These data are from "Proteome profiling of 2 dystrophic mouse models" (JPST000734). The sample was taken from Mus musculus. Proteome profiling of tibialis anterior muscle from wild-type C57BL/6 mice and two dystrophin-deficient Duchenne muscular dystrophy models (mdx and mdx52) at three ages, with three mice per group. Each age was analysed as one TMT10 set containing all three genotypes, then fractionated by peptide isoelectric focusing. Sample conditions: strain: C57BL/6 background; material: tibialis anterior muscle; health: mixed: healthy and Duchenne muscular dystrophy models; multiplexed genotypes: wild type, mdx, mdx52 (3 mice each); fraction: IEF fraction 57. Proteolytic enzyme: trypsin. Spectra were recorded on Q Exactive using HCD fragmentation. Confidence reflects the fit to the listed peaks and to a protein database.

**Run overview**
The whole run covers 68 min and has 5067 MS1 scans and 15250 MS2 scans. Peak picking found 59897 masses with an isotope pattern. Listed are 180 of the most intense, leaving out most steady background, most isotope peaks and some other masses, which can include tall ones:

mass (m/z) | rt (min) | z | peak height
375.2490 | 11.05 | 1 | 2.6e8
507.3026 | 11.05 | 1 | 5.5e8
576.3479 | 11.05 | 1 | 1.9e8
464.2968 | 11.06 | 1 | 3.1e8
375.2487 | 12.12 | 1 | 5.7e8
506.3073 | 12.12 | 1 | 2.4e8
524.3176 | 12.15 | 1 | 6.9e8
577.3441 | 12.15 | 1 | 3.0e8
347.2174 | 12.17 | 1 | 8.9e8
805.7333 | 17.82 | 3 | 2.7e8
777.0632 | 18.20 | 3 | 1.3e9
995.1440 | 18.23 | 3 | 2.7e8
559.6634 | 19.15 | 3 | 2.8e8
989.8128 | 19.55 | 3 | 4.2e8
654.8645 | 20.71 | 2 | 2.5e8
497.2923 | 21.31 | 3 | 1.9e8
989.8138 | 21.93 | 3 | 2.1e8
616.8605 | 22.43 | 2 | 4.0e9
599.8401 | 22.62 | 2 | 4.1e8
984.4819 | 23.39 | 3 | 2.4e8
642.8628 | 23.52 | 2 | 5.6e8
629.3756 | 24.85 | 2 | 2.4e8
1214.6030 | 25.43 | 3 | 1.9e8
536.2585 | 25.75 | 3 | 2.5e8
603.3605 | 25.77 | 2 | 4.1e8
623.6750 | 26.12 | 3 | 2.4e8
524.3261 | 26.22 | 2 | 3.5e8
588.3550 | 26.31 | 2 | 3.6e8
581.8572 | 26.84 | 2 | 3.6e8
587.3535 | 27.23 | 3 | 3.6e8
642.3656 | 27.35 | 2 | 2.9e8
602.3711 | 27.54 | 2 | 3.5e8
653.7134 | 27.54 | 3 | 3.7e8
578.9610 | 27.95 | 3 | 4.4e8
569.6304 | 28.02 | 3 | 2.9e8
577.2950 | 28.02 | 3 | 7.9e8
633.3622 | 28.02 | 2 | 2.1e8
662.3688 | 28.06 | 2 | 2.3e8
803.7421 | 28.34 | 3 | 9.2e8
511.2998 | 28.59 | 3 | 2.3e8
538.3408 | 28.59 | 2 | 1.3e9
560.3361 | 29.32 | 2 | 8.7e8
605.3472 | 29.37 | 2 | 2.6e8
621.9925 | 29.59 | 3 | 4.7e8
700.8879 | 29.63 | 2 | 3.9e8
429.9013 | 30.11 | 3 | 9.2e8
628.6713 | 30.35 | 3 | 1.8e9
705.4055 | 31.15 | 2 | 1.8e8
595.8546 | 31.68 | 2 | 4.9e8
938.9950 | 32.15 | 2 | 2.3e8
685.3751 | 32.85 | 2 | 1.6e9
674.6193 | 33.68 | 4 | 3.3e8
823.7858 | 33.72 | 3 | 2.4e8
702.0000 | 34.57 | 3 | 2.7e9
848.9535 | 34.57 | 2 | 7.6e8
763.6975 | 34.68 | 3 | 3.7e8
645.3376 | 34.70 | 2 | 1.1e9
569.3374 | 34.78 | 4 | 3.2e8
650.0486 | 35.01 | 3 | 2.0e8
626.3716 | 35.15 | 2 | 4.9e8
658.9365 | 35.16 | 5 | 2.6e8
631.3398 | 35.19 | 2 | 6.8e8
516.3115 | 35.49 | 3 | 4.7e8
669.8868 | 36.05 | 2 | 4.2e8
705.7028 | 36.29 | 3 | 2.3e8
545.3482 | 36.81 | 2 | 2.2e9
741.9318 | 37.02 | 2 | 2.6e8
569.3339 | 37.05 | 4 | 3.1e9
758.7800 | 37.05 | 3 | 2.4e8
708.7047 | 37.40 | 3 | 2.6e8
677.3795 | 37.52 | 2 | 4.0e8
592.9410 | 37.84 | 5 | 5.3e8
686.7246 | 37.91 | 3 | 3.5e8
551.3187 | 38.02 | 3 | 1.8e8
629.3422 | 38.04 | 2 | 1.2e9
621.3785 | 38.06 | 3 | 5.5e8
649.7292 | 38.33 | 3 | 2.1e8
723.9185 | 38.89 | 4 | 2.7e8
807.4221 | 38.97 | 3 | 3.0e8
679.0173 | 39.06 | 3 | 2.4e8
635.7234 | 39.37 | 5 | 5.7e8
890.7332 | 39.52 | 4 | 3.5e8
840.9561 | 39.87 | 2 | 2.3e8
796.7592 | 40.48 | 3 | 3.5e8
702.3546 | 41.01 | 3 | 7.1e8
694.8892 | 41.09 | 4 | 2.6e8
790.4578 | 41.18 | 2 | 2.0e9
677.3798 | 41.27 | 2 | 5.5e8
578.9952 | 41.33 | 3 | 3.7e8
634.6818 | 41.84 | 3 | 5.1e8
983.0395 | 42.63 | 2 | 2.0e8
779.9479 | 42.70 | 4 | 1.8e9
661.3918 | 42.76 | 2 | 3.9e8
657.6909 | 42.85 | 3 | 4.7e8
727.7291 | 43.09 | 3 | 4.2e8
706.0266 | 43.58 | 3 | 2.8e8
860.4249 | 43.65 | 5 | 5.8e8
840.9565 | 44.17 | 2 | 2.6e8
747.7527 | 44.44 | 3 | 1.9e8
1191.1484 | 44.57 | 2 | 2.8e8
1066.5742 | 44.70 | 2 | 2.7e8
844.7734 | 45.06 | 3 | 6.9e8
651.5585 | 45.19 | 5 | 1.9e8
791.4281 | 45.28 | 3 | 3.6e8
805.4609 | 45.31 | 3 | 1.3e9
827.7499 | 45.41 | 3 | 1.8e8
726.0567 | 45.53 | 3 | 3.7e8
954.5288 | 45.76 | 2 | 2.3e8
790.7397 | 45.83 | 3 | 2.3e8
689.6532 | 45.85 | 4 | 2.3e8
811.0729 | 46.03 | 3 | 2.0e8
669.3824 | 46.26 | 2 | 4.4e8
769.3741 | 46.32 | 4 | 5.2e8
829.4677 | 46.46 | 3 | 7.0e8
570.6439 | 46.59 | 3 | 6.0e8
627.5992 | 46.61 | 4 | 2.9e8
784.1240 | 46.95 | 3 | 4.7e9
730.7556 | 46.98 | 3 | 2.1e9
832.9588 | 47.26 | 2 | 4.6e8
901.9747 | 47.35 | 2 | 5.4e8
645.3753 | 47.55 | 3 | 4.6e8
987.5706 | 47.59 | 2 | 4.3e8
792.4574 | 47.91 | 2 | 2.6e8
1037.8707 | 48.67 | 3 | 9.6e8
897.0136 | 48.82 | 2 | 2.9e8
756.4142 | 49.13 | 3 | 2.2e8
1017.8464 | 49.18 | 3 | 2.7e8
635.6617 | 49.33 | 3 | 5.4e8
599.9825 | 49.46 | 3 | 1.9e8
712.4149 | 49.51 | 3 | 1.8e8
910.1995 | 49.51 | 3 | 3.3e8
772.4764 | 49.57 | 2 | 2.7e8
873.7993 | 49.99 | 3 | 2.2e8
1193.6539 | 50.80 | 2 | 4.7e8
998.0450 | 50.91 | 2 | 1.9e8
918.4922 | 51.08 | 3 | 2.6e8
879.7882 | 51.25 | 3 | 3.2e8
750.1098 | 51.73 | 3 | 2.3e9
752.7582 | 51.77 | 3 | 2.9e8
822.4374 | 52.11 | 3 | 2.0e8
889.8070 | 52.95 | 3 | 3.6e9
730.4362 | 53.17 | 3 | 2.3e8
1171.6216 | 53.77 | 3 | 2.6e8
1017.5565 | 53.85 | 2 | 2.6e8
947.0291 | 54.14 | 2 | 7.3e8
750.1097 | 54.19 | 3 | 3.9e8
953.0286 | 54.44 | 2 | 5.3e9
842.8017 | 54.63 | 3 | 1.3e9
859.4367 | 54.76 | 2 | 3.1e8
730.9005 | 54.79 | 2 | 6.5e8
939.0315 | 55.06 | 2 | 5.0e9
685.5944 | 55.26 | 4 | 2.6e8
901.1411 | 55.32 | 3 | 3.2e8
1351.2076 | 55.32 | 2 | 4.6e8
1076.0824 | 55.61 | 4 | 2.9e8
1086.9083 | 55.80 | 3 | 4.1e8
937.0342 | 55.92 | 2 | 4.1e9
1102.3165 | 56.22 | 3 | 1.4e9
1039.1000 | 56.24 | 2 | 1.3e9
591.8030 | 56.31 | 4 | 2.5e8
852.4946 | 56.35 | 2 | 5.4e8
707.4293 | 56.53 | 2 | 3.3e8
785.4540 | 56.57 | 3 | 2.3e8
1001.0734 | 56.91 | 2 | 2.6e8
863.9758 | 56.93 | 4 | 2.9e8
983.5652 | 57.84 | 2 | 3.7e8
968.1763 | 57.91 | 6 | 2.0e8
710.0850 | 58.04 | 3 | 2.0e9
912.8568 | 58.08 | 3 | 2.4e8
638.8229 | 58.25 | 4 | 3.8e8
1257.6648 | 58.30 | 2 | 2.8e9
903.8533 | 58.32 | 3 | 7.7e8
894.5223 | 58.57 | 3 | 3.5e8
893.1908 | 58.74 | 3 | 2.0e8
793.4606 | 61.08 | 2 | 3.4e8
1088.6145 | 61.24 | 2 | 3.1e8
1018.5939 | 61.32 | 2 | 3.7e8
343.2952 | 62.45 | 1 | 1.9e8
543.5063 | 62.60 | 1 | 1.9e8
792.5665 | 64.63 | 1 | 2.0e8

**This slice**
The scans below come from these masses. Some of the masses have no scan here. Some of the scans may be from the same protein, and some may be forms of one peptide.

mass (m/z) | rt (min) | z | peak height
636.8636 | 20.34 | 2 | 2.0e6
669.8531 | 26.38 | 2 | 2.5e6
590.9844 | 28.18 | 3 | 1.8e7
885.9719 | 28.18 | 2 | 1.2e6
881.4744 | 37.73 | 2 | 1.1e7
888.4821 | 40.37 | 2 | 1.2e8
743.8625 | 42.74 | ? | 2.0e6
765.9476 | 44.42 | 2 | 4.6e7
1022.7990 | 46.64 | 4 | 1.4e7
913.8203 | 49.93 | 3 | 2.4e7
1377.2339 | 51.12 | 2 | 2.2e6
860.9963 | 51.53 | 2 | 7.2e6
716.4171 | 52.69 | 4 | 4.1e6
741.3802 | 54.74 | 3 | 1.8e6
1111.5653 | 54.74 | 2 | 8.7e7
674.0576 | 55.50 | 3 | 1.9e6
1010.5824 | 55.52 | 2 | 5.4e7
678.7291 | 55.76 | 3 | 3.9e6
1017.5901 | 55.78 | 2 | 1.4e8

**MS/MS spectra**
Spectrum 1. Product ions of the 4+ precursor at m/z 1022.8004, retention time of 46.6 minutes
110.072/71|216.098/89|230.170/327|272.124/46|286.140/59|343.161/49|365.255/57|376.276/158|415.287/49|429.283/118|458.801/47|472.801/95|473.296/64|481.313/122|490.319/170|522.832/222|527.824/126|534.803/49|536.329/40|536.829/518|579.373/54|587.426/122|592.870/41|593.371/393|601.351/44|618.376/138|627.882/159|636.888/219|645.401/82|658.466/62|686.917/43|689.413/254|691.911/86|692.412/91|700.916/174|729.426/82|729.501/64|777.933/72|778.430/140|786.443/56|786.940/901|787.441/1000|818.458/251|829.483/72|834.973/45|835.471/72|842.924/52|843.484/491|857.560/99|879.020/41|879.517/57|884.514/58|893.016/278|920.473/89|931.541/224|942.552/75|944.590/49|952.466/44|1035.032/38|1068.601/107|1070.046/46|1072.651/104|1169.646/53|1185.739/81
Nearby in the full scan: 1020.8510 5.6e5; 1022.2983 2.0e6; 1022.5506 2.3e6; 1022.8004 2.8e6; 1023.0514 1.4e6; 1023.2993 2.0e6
Likeliest peptide: [TMT6plex]-K[TMT6plex]AAIANLC[Carbamidomethyl]IGDLITAIDGEDTSSMTHLEAQNK[TMT6plex] (prob. 90%)
From: PDZ and LIM domain protein 1 (Pdlim1, O70400)
Fragment annotation:
- 110.07: imm. H
- 230.17: cleaved tag
- 286.14: int. IGD
- 365.26: b3 2+
- 376.28: y1
- 473.30: y2-NH3
- 490.32: y2
- 534.80: y7 2+
- 587.43: b1
- 601.35: y3-NH3
- 618.38: y3
- 658.47: b2
- 689.41: y4
- 729.50: b3
- 818.46: y5
- 931.54: y6
- 1068.60: y7
- 1169.65: y8

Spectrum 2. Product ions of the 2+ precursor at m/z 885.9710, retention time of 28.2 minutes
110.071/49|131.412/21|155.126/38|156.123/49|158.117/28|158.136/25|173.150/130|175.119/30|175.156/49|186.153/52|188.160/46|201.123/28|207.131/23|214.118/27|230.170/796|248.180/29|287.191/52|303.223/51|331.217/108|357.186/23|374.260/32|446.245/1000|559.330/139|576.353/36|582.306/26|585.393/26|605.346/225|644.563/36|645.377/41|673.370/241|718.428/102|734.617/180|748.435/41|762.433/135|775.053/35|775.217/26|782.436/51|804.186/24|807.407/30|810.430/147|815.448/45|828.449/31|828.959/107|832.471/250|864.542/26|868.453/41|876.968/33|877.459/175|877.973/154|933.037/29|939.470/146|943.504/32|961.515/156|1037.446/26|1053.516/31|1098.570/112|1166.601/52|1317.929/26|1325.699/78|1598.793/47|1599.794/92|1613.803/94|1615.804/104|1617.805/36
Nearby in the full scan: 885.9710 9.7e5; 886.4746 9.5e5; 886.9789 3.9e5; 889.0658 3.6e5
Likeliest peptide: [TMT6plex]-TDLNHENLK[TMT6plex]GGD (prob. 99%)
From: Creatine kinase M-type (Ckm, P07310)
Fragment annotation:
- 110.07: imm. H
- 230.17: cleaved tag
- 303.22: a1
- 331.22: b1
- 446.25: b2
- 559.33: b3
- 585.39: int. NLK[TMT6plex]
- 605.35: y4
- 645.38: a4
- 673.37: b4
- 718.43: y5
- 762.43: b9 2+
- 782.44: b10-NH3 2+
- 810.43: b5
- 815.45: y6-NH3
- 832.47: y6
- 876.97: precursor-H2O 2+
- 877.46: precursor-NH3 2+
- 939.47: b6
- 943.50: y7-H2O
- 961.52: y7
- 1053.52: b7
- 1098.57: y8
- 1166.60: b8
- 1325.70: y10

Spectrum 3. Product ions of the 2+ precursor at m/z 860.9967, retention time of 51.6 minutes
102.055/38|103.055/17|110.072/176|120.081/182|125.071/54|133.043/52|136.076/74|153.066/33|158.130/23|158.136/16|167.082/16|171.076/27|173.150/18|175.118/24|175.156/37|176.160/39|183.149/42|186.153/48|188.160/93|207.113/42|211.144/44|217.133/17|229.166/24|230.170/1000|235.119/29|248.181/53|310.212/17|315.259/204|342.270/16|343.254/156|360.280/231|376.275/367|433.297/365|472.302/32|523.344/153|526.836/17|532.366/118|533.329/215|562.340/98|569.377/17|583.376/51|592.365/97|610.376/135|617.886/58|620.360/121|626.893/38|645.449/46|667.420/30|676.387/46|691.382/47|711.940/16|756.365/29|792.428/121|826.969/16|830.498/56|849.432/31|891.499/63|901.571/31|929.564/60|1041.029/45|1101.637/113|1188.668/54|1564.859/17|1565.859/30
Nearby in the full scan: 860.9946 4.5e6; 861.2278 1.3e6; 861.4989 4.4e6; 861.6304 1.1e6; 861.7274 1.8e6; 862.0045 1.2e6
Likeliest peptide: [TMT6plex]-IW[Trp->Kynurenin]SPLVTEEGK[TMT6plex] (prob. 90%)
From: PDZ and LIM domain protein 1 (Pdlim1, O70400)
Fragment annotation:
- 102.06: imm. E
- 230.17: cleaved tag
- 310.21: int. PLV
- 315.26: a1
- 343.25: b1
- 376.28: y1
- 433.30: y2
- 533.33: b2
- 562.34: y3
- 592.37: a3
- 620.36: b3
- 691.38: y4
- 792.43: y5
- 830.50: b5
- 891.50: y6
- 901.57: a6
- 929.56: b6
- 1101.64: y8
- 1188.67: y9

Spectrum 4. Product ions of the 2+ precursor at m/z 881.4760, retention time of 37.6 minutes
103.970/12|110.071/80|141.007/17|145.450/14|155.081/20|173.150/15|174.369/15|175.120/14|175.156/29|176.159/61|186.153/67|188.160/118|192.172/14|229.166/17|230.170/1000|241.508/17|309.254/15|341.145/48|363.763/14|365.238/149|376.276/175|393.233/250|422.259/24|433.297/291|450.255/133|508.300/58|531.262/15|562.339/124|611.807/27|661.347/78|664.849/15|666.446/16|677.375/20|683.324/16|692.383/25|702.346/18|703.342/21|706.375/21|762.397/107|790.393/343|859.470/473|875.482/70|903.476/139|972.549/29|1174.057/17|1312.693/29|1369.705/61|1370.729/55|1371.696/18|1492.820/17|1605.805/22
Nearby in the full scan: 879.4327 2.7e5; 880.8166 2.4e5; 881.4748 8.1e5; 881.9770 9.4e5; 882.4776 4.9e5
Likeliest peptide: [TMT6plex]-YGPNELPAEEGK[TMT6plex] (prob. 99%)
From: Sarcoplasmic/endoplasmic reticulum calcium ATPase 1 (Atp2a1, Q8R429)
Fragment annotation:
- 155.08: int. GP
- 230.17: cleaved tag
- 341.15: int. PNE
- 365.24: a1
- 376.28: y1
- 393.23: b1
- 422.26: a2
- 433.30: y2
- 450.26: b2
- 562.34: y3
- 661.35: b4
- 762.40: a5
- 790.39: b5
- 859.47: y6
- 875.48: a6
- 903.48: b6
- 972.55: y7
- 1312.69: y10
- 1369.71: y11

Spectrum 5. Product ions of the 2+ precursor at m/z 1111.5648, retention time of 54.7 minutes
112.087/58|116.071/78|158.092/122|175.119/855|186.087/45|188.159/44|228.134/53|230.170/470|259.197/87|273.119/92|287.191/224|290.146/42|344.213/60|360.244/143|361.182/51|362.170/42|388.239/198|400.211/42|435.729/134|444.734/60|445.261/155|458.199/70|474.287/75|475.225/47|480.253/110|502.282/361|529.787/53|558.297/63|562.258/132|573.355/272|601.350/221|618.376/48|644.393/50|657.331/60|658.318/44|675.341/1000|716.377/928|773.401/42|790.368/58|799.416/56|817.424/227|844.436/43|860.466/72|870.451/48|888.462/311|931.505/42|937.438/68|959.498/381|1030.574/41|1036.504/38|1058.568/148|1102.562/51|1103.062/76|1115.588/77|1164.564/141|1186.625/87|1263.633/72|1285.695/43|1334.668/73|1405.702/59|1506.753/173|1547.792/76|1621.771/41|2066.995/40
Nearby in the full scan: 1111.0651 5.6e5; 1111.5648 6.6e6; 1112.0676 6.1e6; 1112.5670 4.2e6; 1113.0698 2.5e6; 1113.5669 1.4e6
Likeliest peptide: [TMT6plex]-GTGGVDTAAVGAVFDISNADR (prob. 99%)
From: Creatine kinase M-type (Ckm, P07310)
Fragment annotation:
- 112.09: imm. R-NH3
- 158.09: y1-NH3
- 175.12: y1
- 186.09: int. NA
- 228.13: int. AVG
- 230.17: cleaved tag
- 259.20: a1
- 273.12: y2-NH3
- 287.19: b1
- 290.15: y2
- 360.24: a2
- 361.18: y3
- 362.17: int. VFD
- 388.24: b2
- 445.26: b3
- 458.20: y4-NH3
- 474.29: a4
- 475.23: y4
- 502.28: b4
- 562.26: y5
- 573.36: a5
- 601.35: b5
- 657.33: y6-H2O
- 658.32: y6-NH3
- 675.34: y6
- 716.38: b6
- 790.37: y7
- 799.42: b7-H2O
- 817.42: b7
- 860.47: a8
- 870.45: b8-H2O
- 888.46: b8
- 931.51: a9
- 937.44: y8
- 959.50: b9
- 1030.57: a10
- 1036.50: y9
- 1058.57: b10
- 1102.56: precursor-H2O 2+
- 1103.06: precursor-H2O 2+ M+1
- 1115.59: b11
- 1164.56: y11
- 1186.63: b12
- 1263.63: y12
- 1285.70: b13
- 1334.67: y13
- 1405.70: y14
- 1506.75: y15
- 1547.79: b15
- 1621.77: y16

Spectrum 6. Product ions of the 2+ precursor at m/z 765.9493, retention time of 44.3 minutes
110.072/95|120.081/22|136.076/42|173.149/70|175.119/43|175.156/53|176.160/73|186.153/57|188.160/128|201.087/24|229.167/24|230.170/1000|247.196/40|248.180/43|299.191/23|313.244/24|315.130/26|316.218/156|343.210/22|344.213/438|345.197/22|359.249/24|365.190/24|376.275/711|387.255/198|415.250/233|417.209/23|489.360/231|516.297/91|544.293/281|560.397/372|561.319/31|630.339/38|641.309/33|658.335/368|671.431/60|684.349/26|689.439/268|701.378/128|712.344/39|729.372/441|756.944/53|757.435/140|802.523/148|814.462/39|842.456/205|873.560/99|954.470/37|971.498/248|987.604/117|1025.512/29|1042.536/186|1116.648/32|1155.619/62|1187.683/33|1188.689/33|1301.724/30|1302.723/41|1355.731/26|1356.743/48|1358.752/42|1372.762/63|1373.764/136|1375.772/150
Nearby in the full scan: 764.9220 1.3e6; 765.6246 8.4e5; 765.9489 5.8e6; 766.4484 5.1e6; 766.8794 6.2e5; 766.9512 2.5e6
Likeliest peptide: [TMT6plex]-NAENAIEALK[TMT6plex] (prob. 99%)
From: Sarcoplasmic/endoplasmic reticulum calcium ATPase 1 (Atp2a1, Q8R429) (or a close relative)
Fragment annotation:
- 201.09: int. AE
- 230.17: cleaved tag
- 315.13: int. AEN
- 316.22: a1
- 344.21: b1
- 359.25: y1-NH3
- 376.28: y1
- 387.26: a2
- 415.25: b2
- 489.36: y2
- 516.30: a3
- 544.29: b3
- 560.40: y3
- 630.34: a4
- 641.31: b4-NH3
- 658.34: b4
- 671.43: y4-H2O
- 689.44: y4
- 701.38: a5
- 712.34: b5-NH3
- 729.37: b5
- 756.94: precursor-H2O 2+
- 757.44: precursor-NH3 2+
- 802.52: y5
- 814.46: a6
- 842.46: b6
- 873.56: y6
- 954.47: b7-NH3
- 971.50: b7
- 987.60: y7
- 1025.51: b8-NH3
- 1042.54: b8
- 1116.65: y8
- 1155.62: b9
- 1187.68: y9
- 1188.69: y9 M+1

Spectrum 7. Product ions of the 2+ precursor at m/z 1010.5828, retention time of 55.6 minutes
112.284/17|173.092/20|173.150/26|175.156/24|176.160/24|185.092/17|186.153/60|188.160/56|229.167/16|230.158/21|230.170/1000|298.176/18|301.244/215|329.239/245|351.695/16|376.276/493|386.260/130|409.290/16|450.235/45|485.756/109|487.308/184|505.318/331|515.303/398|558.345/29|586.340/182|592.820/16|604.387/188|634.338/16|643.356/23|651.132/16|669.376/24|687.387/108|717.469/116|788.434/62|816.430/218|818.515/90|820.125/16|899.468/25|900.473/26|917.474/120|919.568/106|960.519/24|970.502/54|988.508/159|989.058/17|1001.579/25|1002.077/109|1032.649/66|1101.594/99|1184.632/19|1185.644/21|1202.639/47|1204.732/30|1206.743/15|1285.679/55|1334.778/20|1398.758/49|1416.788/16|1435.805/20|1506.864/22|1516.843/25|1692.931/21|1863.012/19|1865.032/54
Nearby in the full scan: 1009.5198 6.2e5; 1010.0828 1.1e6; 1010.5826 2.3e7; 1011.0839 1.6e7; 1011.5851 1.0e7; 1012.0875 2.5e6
Likeliest peptide: [TMT6plex]-VGEATETALTTLVEK[TMT6plex] (prob. 99%)
From: Sarcoplasmic/endoplasmic reticulum calcium ATPase 1 (Atp2a1, Q8R429)
Fragment annotation:
- 173.09: int. AT
- 230.17: cleaved tag
- 301.24: a1
- 329.24: b1
- 376.28: y1
- 386.26: b2
- 487.31: a3
- 505.32: y2
- 515.30: b3
- 558.35: a4
- 586.34: b4
- 604.39: y3
- 669.38: b5-H2O
- 687.39: b5
- 717.47: y4
- 788.43: a6
- 816.43: b6
- 818.52: y5
- 899.47: b7-H2O
- 900.47: b7-H2O M+1
- 917.47: b7
- 919.57: y6
- 960.52: a8
- 970.50: b8-H2O
- 988.51: b8
- 1001.58: precursor-H2O 2+
- 1002.08: precursor-NH3 2+
- 1032.65: y7
- 1101.59: b9
- 1184.63: b10-H2O
- 1185.64: b10-H2O M+1
- 1202.64: b10
- 1204.73: y9
- 1285.68: b11-H2O
- 1398.76: b12-H2O
- 1416.79: b12

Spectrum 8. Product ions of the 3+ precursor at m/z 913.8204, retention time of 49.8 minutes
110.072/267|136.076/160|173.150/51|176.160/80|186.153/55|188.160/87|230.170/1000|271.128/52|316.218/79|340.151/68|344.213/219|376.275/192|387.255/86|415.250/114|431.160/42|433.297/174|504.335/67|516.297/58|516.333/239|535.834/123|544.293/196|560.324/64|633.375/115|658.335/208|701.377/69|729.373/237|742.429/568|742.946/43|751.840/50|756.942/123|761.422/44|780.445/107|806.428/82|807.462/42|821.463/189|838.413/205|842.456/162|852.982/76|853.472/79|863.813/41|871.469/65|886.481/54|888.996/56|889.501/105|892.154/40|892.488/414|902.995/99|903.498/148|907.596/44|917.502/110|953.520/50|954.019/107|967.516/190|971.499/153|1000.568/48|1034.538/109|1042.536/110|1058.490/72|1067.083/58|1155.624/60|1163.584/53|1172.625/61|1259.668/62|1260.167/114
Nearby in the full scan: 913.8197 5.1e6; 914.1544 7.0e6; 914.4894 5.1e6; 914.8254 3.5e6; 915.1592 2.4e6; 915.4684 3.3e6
Against scan 6, this peptide measures about 1208.56 Da heavier. The peaks in common include scan 6's b3, b4, b5, b6, b7, b8, b9 and y1.
Likeliest peptide: [TMT6plex]-NAENAIEALK[TMT6plex]EYEPEM[Oxidation]GK[TMT6plex] (prob. 99%)
From: Sarcoplasmic/endoplasmic reticulum calcium ATPase 1 (Atp2a1, Q8R429) (or a close relative)
Fragment annotation:
- 136.08: imm. Y
- 230.17: cleaved tag
- 316.22: a1
- 344.21: b1
- 376.28: y1
- 387.26: a2
- 415.25: b2
- 431.16: int. PEM[Oxidation]G
- 433.30: y2
- 516.30: a3
- 516.33: y3-CH4SO
- 544.29: b3
- 658.34: b4
- 701.38: a5
- 729.37: b5
- 742.43: y5-CH4SO
- 756.94: b10 2+
- 806.43: y5
- 821.46: b11 2+
- 842.46: b6
- 871.47: y6-CH4SO
- 892.49: precursor-CH4SO 3+
- 903.00: b12 2+
- 903.50: b12 2+ M+1
- 967.52: b13 2+
- 971.50: b7
- 1034.54: y7-CH4SO
- 1042.54: b8
- 1155.62: b9
- 1163.58: y8-CH4SO

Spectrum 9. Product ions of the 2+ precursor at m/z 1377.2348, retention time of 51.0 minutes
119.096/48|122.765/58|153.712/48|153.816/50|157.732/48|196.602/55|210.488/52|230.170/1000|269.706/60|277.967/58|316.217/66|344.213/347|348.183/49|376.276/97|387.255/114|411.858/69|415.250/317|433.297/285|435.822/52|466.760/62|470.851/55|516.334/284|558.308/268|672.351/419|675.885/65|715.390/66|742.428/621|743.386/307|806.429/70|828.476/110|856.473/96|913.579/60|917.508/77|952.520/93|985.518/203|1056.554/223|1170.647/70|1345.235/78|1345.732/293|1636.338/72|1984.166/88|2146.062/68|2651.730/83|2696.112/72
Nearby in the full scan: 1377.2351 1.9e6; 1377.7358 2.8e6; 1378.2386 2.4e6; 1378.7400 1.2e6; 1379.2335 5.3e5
Compared with scan 8, the neutral mass is about 14.02 Da heavier. Shared peaks include scan 8's b1, b2, y1, y2 and y5. Shifted by that mass: scan 8's b3 to 558.31, b4 to 672.35, b5 to 743.39, b6 to 856.47, b7 to 985.52.
Likeliest peptide: [TMT6plex]-NAE[Methyl]NAIEALK[TMT6plex]EYEPEM[Oxidation]GK[TMT6plex] (prob. 80%); else [TMT6plex]-NAE[Methyl]NAIEALK[TMT6plex]EYEP[Oxidation]EMGK[TMT6plex] (prob. 10%)
From: Sarcoplasmic/endoplasmic reticulum calcium ATPase 1 (Atp2a1, Q8R429) (or a close relative)
Fragment annotation, assuming the first:
- 230.17: cleaved tag
- 316.22: a1
- 344.21: b1
- 376.28: y1
- 387.26: a2
- 415.25: b2
- 433.30: y2
- 516.33: y3-CH4SO
- 558.31: b3
- 672.35: b4
- 715.39: a5
- 742.43: y5-CH4SO
- 743.39: b5
- 806.43: y5
- 828.48: b11 2+
- 856.47: b6
- 985.52: b7
- 1056.55: b8
- 1345.24: precursor-CH4SO 2+

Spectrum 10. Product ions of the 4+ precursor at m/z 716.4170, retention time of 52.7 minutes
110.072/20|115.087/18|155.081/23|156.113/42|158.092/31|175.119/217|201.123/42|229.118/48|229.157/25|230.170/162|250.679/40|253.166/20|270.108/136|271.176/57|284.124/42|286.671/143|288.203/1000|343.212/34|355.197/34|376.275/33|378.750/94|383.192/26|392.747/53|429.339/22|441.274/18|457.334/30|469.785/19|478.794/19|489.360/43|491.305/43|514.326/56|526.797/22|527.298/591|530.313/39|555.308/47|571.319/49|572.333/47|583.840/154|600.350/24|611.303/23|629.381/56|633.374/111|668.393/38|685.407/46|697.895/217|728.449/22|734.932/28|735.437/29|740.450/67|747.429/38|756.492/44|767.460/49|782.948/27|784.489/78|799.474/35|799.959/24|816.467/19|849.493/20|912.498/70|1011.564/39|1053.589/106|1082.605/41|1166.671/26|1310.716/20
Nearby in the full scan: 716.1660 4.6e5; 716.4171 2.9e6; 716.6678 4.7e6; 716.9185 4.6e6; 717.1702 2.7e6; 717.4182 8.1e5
Likeliest peptide: [TMT6plex]-ARDIVPGDIVEVAVGDK[TMT6plex]VPADIR (prob. 75%); else [TMT6plex]-ARDIVPGDIVEVAVGDK[TMT6plex]VPADLR (prob. 20%)
From: Sarcoplasmic/endoplasmic reticulum calcium ATPase 1 (Atp2a1, Q8R429) (or a close relative)
Fragment annotation, assuming the first:
- 155.08: int. PG
- 158.09: y1-NH3
- 175.12: y1
- 201.12: int. DI-CO
- 229.12: int. DI
- 229.16: b2 2+
- 230.17: cleaved tag
- 270.11: int. PGD
- 271.18: y2-NH3
- 284.12: int. PAD
- 286.67: b3 2+
- 288.20: y2
- 343.21: b4 2+
- 383.19: int. PGDI
- 392.75: b5 2+
- 429.34: int. K[TMT6plex]V-CO
- 441.27: b6 2+
- 457.33: int. K[TMT6plex]V
- 469.79: b7 2+
- 514.33: y7 2+
- 527.30: b8 2+
- 530.31: int. GDK[TMT6plex]
- 555.31: b3-NH3
- 571.32: y5
- 572.33: b3
- 583.84: b9 2+
- 600.35: y9 2+
- 611.30: int. PGDIVE
- 629.38: int. VGDK[TMT6plex]
- 633.37: b10 2+
- 668.39: b4-NH3
- 697.90: b11 2+
- 734.93: y12 2+
- 735.44: y12 2+ M+1
- 747.43: b12 2+
- 756.49: a5
- 767.46: b5-NH3
- 782.95: b13 2+
- 784.49: b5
- 1053.59: b8
- 1166.67: b9

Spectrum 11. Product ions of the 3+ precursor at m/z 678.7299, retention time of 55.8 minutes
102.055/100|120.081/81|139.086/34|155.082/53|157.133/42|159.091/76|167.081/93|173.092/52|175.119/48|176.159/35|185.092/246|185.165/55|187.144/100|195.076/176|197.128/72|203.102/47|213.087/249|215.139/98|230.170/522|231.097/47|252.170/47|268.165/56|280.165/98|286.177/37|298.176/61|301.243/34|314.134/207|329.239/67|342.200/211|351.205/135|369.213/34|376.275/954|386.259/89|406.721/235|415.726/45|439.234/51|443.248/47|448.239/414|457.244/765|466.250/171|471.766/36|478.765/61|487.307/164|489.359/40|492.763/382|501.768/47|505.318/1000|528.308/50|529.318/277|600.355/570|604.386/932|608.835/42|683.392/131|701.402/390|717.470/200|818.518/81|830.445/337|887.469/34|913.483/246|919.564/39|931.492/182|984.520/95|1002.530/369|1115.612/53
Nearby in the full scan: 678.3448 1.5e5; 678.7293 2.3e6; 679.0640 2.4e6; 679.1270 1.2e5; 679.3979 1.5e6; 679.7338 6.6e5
Compared with scan 7, the neutral mass is about 14.02 Da heavier. Shared peaks include that scan's b1, b2, y1, y2, y3, y4, y5 and y6. Moved by the same mass: scan 7's b3 to 529.32, b4 to 600.36, b5 to 701.40, b6 to 830.45, b7 to 931.49.
Likeliest peptide: [TMT6plex]-VGE[Methyl]ATETALTTLVEK[TMT6plex] (prob. 90%)
From: Sarcoplasmic/endoplasmic reticulum calcium ATPase 1 (Atp2a1, Q8R429)
Fragment annotation:
- 102.06: imm. E
- 155.08: int. AT-H2O
- 173.09: int. AT
- 185.09: int. TT-H2O
- 187.14: int. LT-CO
- 197.13: int. LT-H2O
- 203.10: int. TT
- 213.09: int. TE-H2O
- 215.14: int. LT
- 230.17: cleaved tag
- 231.10: int. TE
- 268.17: int. TAL-H2O
- 286.18: int. TAL
- 301.24: a1
- 329.24: b1
- 342.20: int. LVE
- 376.28: y1
- 386.26: b2
- 443.25: int. TLVE
- 487.31: y2-H2O
- 505.32: y2
- 529.32: b3
- 600.36: b4
- 604.39: y3
- 683.39: b5-H2O
- 701.40: b5
- 717.47: y4
- 818.52: y5
- 830.45: b6
- 913.48: b7-H2O
- 919.56: y6
- 931.49: b7
- 984.52: b8-H2O
- 1002.53: b8
- 1115.61: b9

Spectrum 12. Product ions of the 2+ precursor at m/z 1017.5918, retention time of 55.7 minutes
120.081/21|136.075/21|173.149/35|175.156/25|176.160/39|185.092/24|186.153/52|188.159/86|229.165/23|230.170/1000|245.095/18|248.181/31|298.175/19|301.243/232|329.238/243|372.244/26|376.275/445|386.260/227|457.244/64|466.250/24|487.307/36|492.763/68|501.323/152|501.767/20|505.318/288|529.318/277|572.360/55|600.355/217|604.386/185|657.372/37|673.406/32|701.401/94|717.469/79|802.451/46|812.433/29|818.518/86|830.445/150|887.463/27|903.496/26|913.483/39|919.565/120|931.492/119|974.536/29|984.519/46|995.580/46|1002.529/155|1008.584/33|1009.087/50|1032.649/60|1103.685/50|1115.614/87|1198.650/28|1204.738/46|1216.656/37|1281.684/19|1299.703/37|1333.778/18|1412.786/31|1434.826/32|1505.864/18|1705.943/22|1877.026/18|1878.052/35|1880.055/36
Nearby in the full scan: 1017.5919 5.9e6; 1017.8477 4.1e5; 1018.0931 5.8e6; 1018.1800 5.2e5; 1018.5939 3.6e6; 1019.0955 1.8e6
The same neutral mass as scan 11, at another charge and at about the same time. Recurring here: scan 11's b8, b9, y1, y2, y3, y4, y5 and y6.
Likeliest peptide: [TMT6plex]-VGE[Methyl]ATETALTTLVEK[TMT6plex] (prob. 90%)
From: Sarcoplasmic/endoplasmic reticulum calcium ATPase 1 (Atp2a1, Q8R429)
Fragment annotation:
- 230.17: cleaved tag
- 301.24: a1
- 329.24: b1
- 376.28: y1
- 386.26: b2
- 487.31: y2-H2O
- 501.32: a3
- 505.32: y2
- 529.32: b3
- 572.36: a4
- 600.36: b4
- 604.39: y3
- 673.41: a5
- 701.40: b5
- 717.47: y4
- 802.45: a6
- 812.43: b6-H2O
- 818.52: y5
- 830.45: b6
- 903.50: a7
- 913.48: b7-H2O
- 919.57: y6
- 931.49: b7
- 974.54: a8
- 984.52: b8-H2O
- 1002.53: b8
- 1008.58: precursor-H2O 2+
- 1009.09: precursor-H2O 2+ M+1
- 1032.65: y7
- 1103.69: y8
- 1115.61: b9
- 1198.65: b10-H2O
- 1204.74: y9
- 1216.66: b10
- 1299.70: b11-H2O
- 1333.78: y10
- 1412.79: b12-H2O
- 1434.83: y11
- 1505.86: y12
- 1705.94: y14

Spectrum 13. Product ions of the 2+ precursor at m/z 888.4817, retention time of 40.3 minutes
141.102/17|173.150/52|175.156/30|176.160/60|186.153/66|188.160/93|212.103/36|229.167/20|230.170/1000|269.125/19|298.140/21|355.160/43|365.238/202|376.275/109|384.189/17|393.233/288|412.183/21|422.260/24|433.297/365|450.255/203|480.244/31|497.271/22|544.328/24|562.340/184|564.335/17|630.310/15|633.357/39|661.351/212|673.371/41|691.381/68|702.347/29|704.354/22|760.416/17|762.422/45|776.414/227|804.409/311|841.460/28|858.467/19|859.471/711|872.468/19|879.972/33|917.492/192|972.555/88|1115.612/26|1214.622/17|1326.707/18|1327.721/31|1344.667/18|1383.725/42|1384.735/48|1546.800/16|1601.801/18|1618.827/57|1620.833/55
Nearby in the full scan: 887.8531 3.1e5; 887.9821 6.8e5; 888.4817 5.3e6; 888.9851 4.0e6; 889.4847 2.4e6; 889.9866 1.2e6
Relative to scan 4, this peptide measures about 14.01 Da heavier. Recurring here: scan 4's b1, b2, b4, y1, y2, y3, y6 and y7. Moved by the same mass: that scan's b5 to 804.41, b6 to 917.49, y10 to 1326.71, y11 to 1383.73.
Likeliest peptide: [TMT6plex]-YGPNE[Methyl]LPAEEGK[TMT6plex] (prob. 90%)
From: Sarcoplasmic/endoplasmic reticulum calcium ATPase 1 (Atp2a1, Q8R429)
Fragment annotation:
- 212.10: int. PN
- 230.17: cleaved tag
- 269.13: int. GPN
- 298.14: int. PAE
- 355.16: int. PNE[Methyl]
- 365.24: a1
- 376.28: y1
- 393.23: b1
- 412.18: int. GPNE[Methyl]
- 422.26: a2
- 433.30: y2
- 450.26: b2
- 544.33: y3-H2O
- 562.34: y3
- 633.36: a4
- 661.35: b4
- 673.37: y4-H2O
- 691.38: y4
- 762.42: y5
- 776.41: a5
- 804.41: b5
- 841.46: y6-H2O
- 859.47: y6
- 879.97: precursor-NH3 2+
- 917.49: b6
- 972.56: y7
- 1115.61: y8
- 1214.62: b9
- 1326.71: y10
- 1383.73: y11
- 1384.74: y11 M+1

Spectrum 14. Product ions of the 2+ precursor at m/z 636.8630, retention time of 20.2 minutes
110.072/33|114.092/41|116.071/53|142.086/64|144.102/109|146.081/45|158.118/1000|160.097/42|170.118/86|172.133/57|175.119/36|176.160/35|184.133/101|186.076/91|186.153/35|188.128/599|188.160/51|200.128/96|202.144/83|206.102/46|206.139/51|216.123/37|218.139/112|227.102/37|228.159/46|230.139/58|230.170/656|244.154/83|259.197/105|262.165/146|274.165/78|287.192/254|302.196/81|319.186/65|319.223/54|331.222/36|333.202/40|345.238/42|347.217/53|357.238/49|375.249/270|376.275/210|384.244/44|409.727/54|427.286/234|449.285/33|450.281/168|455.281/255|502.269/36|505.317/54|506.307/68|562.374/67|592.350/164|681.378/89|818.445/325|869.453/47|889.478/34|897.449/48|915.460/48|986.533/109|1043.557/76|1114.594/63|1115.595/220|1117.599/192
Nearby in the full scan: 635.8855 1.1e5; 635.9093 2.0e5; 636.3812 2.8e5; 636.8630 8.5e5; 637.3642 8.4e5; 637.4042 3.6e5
Likeliest peptide: [TMT6plex]-GPAPESEK[TMT6plex] (prob. 99%)
From: Mast cell carboxypeptidase A (Cpa3, P15089)
Fragment annotation:
- 230.17: cleaved tag
- 259.20: a1
- 287.19: b1
- 376.28: y1
- 384.24: b2
- 409.73: y5 2+
- 427.29: a3
- 455.28: b3
- 505.32: y2
- 592.35: y3
- 681.38: b5
- 818.45: y5
- 869.45: a7
- 889.48: y6
- 897.45: b7
- 986.53: y7

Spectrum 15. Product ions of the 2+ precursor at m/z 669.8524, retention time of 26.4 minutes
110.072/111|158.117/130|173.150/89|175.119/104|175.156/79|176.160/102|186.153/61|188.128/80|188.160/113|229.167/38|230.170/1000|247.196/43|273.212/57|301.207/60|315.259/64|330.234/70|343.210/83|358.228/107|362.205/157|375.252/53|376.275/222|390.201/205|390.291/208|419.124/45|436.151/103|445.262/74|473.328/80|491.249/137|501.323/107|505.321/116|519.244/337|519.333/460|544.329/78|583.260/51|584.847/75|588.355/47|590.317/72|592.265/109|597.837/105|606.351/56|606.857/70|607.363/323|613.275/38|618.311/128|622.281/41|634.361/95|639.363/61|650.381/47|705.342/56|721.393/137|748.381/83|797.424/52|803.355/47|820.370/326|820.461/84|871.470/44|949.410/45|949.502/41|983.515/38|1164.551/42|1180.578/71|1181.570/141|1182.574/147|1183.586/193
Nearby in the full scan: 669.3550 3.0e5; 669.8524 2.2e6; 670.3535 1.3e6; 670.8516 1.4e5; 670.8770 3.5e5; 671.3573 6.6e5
Likeliest peptide: [TMT6plex]-C[Carbamidomethyl]VESEEK[TMT6plex] (prob. 80%); else [TMT6plex]-C[Carbamidomethyl]EVSEEK[TMT6plex] (prob. 20%)
From: Solute carrier organic anion transporter family member (Slco1a8, M0QWR8), if the peptide is right
Fragment annotation, assuming the first:
- 230.17: cleaved tag
- 362.21: a1
- 376.28: y1
- 390.20: b1
- 505.32: y2
- 590.32: a3
- 618.31: b3
- 634.36: y3
- 705.34: b4
- 721.39: y4
- 949.50: y6

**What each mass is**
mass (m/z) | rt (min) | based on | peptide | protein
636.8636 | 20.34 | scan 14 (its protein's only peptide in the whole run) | [TMT6plex]-GPAPESEK[TMT6plex] | Cpa3 (rests on one peptide)
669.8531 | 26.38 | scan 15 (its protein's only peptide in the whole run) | [TMT6plex]-C[Carbamidomethyl]VESEEK[TMT6plex] (uncertain) | Slco1a8, if the peptide is right (rests on one peptide)
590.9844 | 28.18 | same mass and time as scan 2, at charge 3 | [TMT6plex]-TDLNHENLK[TMT6plex]GGD | Ckm
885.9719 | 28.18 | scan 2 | [TMT6plex]-TDLNHENLK[TMT6plex]GGD | Ckm
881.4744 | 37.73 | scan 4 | [TMT6plex]-YGPNELPAEEGK[TMT6plex] | Atp2a1
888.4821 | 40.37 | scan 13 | [TMT6plex]-YGPNE[Methyl]LPAEEGK[TMT6plex] | Atp2a1
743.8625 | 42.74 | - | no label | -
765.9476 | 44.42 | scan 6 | [TMT6plex]-NAENAIEALK[TMT6plex] | Atp2a1 (or a close relative)
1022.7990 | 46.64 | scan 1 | [TMT6plex]-K[TMT6plex]AAIANLC[Carbamidomethyl]IGDLITAIDGEDTSSMTHLEAQNK[TMT6plex] | Pdlim1
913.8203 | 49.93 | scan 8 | [TMT6plex]-NAENAIEALK[TMT6plex]EYEPEM[Oxidation]GK[TMT6plex] | Atp2a1 (or a close relative)
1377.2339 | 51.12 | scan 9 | [TMT6plex]-NAE[Methyl]NAIEALK[TMT6plex]EYEPEM[Oxidation]GK[TMT6plex] (site uncertain) | Atp2a1 (or a close relative)
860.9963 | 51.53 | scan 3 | [TMT6plex]-IW[Trp->Kynurenin]SPLVTEEGK[TMT6plex] | Pdlim1
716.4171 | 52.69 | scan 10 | [TMT6plex]-ARDIVPGDIVEVAVGDK[TMT6plex]VPADIR (I or L uncertain) | Atp2a1 (or a close relative)
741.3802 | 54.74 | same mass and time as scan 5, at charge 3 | [TMT6plex]-GTGGVDTAAVGAVFDISNADR | Ckm
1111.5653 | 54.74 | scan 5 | [TMT6plex]-GTGGVDTAAVGAVFDISNADR | Ckm
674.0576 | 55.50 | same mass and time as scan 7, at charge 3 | [TMT6plex]-VGEATETALTTLVEK[TMT6plex] | Atp2a1
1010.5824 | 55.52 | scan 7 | [TMT6plex]-VGEATETALTTLVEK[TMT6plex] | Atp2a1
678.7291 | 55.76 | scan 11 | [TMT6plex]-VGE[Methyl]ATETALTTLVEK[TMT6plex] | Atp2a1
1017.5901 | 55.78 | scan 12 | [TMT6plex]-VGE[Methyl]ATETALTTLVEK[TMT6plex] | Atp2a1

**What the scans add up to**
- Scans 1 and 3: 2 peptides of PDZ and LIM domain protein 1 (Pdlim1, O70400). These scans cover residues 38-69 and 88-98 of its 327 residues.
- Scans 2 and 5: 2 peptides of Creatine kinase M-type (Ckm, P07310). These scans cover residues 108-119 and 321-341 of its 381 residues.
- Scans 4, 6, 7, 8, 9, 10, 11, 12 and 13: 5 peptides of Sarcoplasmic/endoplasmic reticulum calcium ATPase 1 (Atp2a1, Q8R429). These scans cover residues 36-47, 111-128, 142-164 and 437-451 of its 994 residues. 3 of the peptides could also come from a close relative.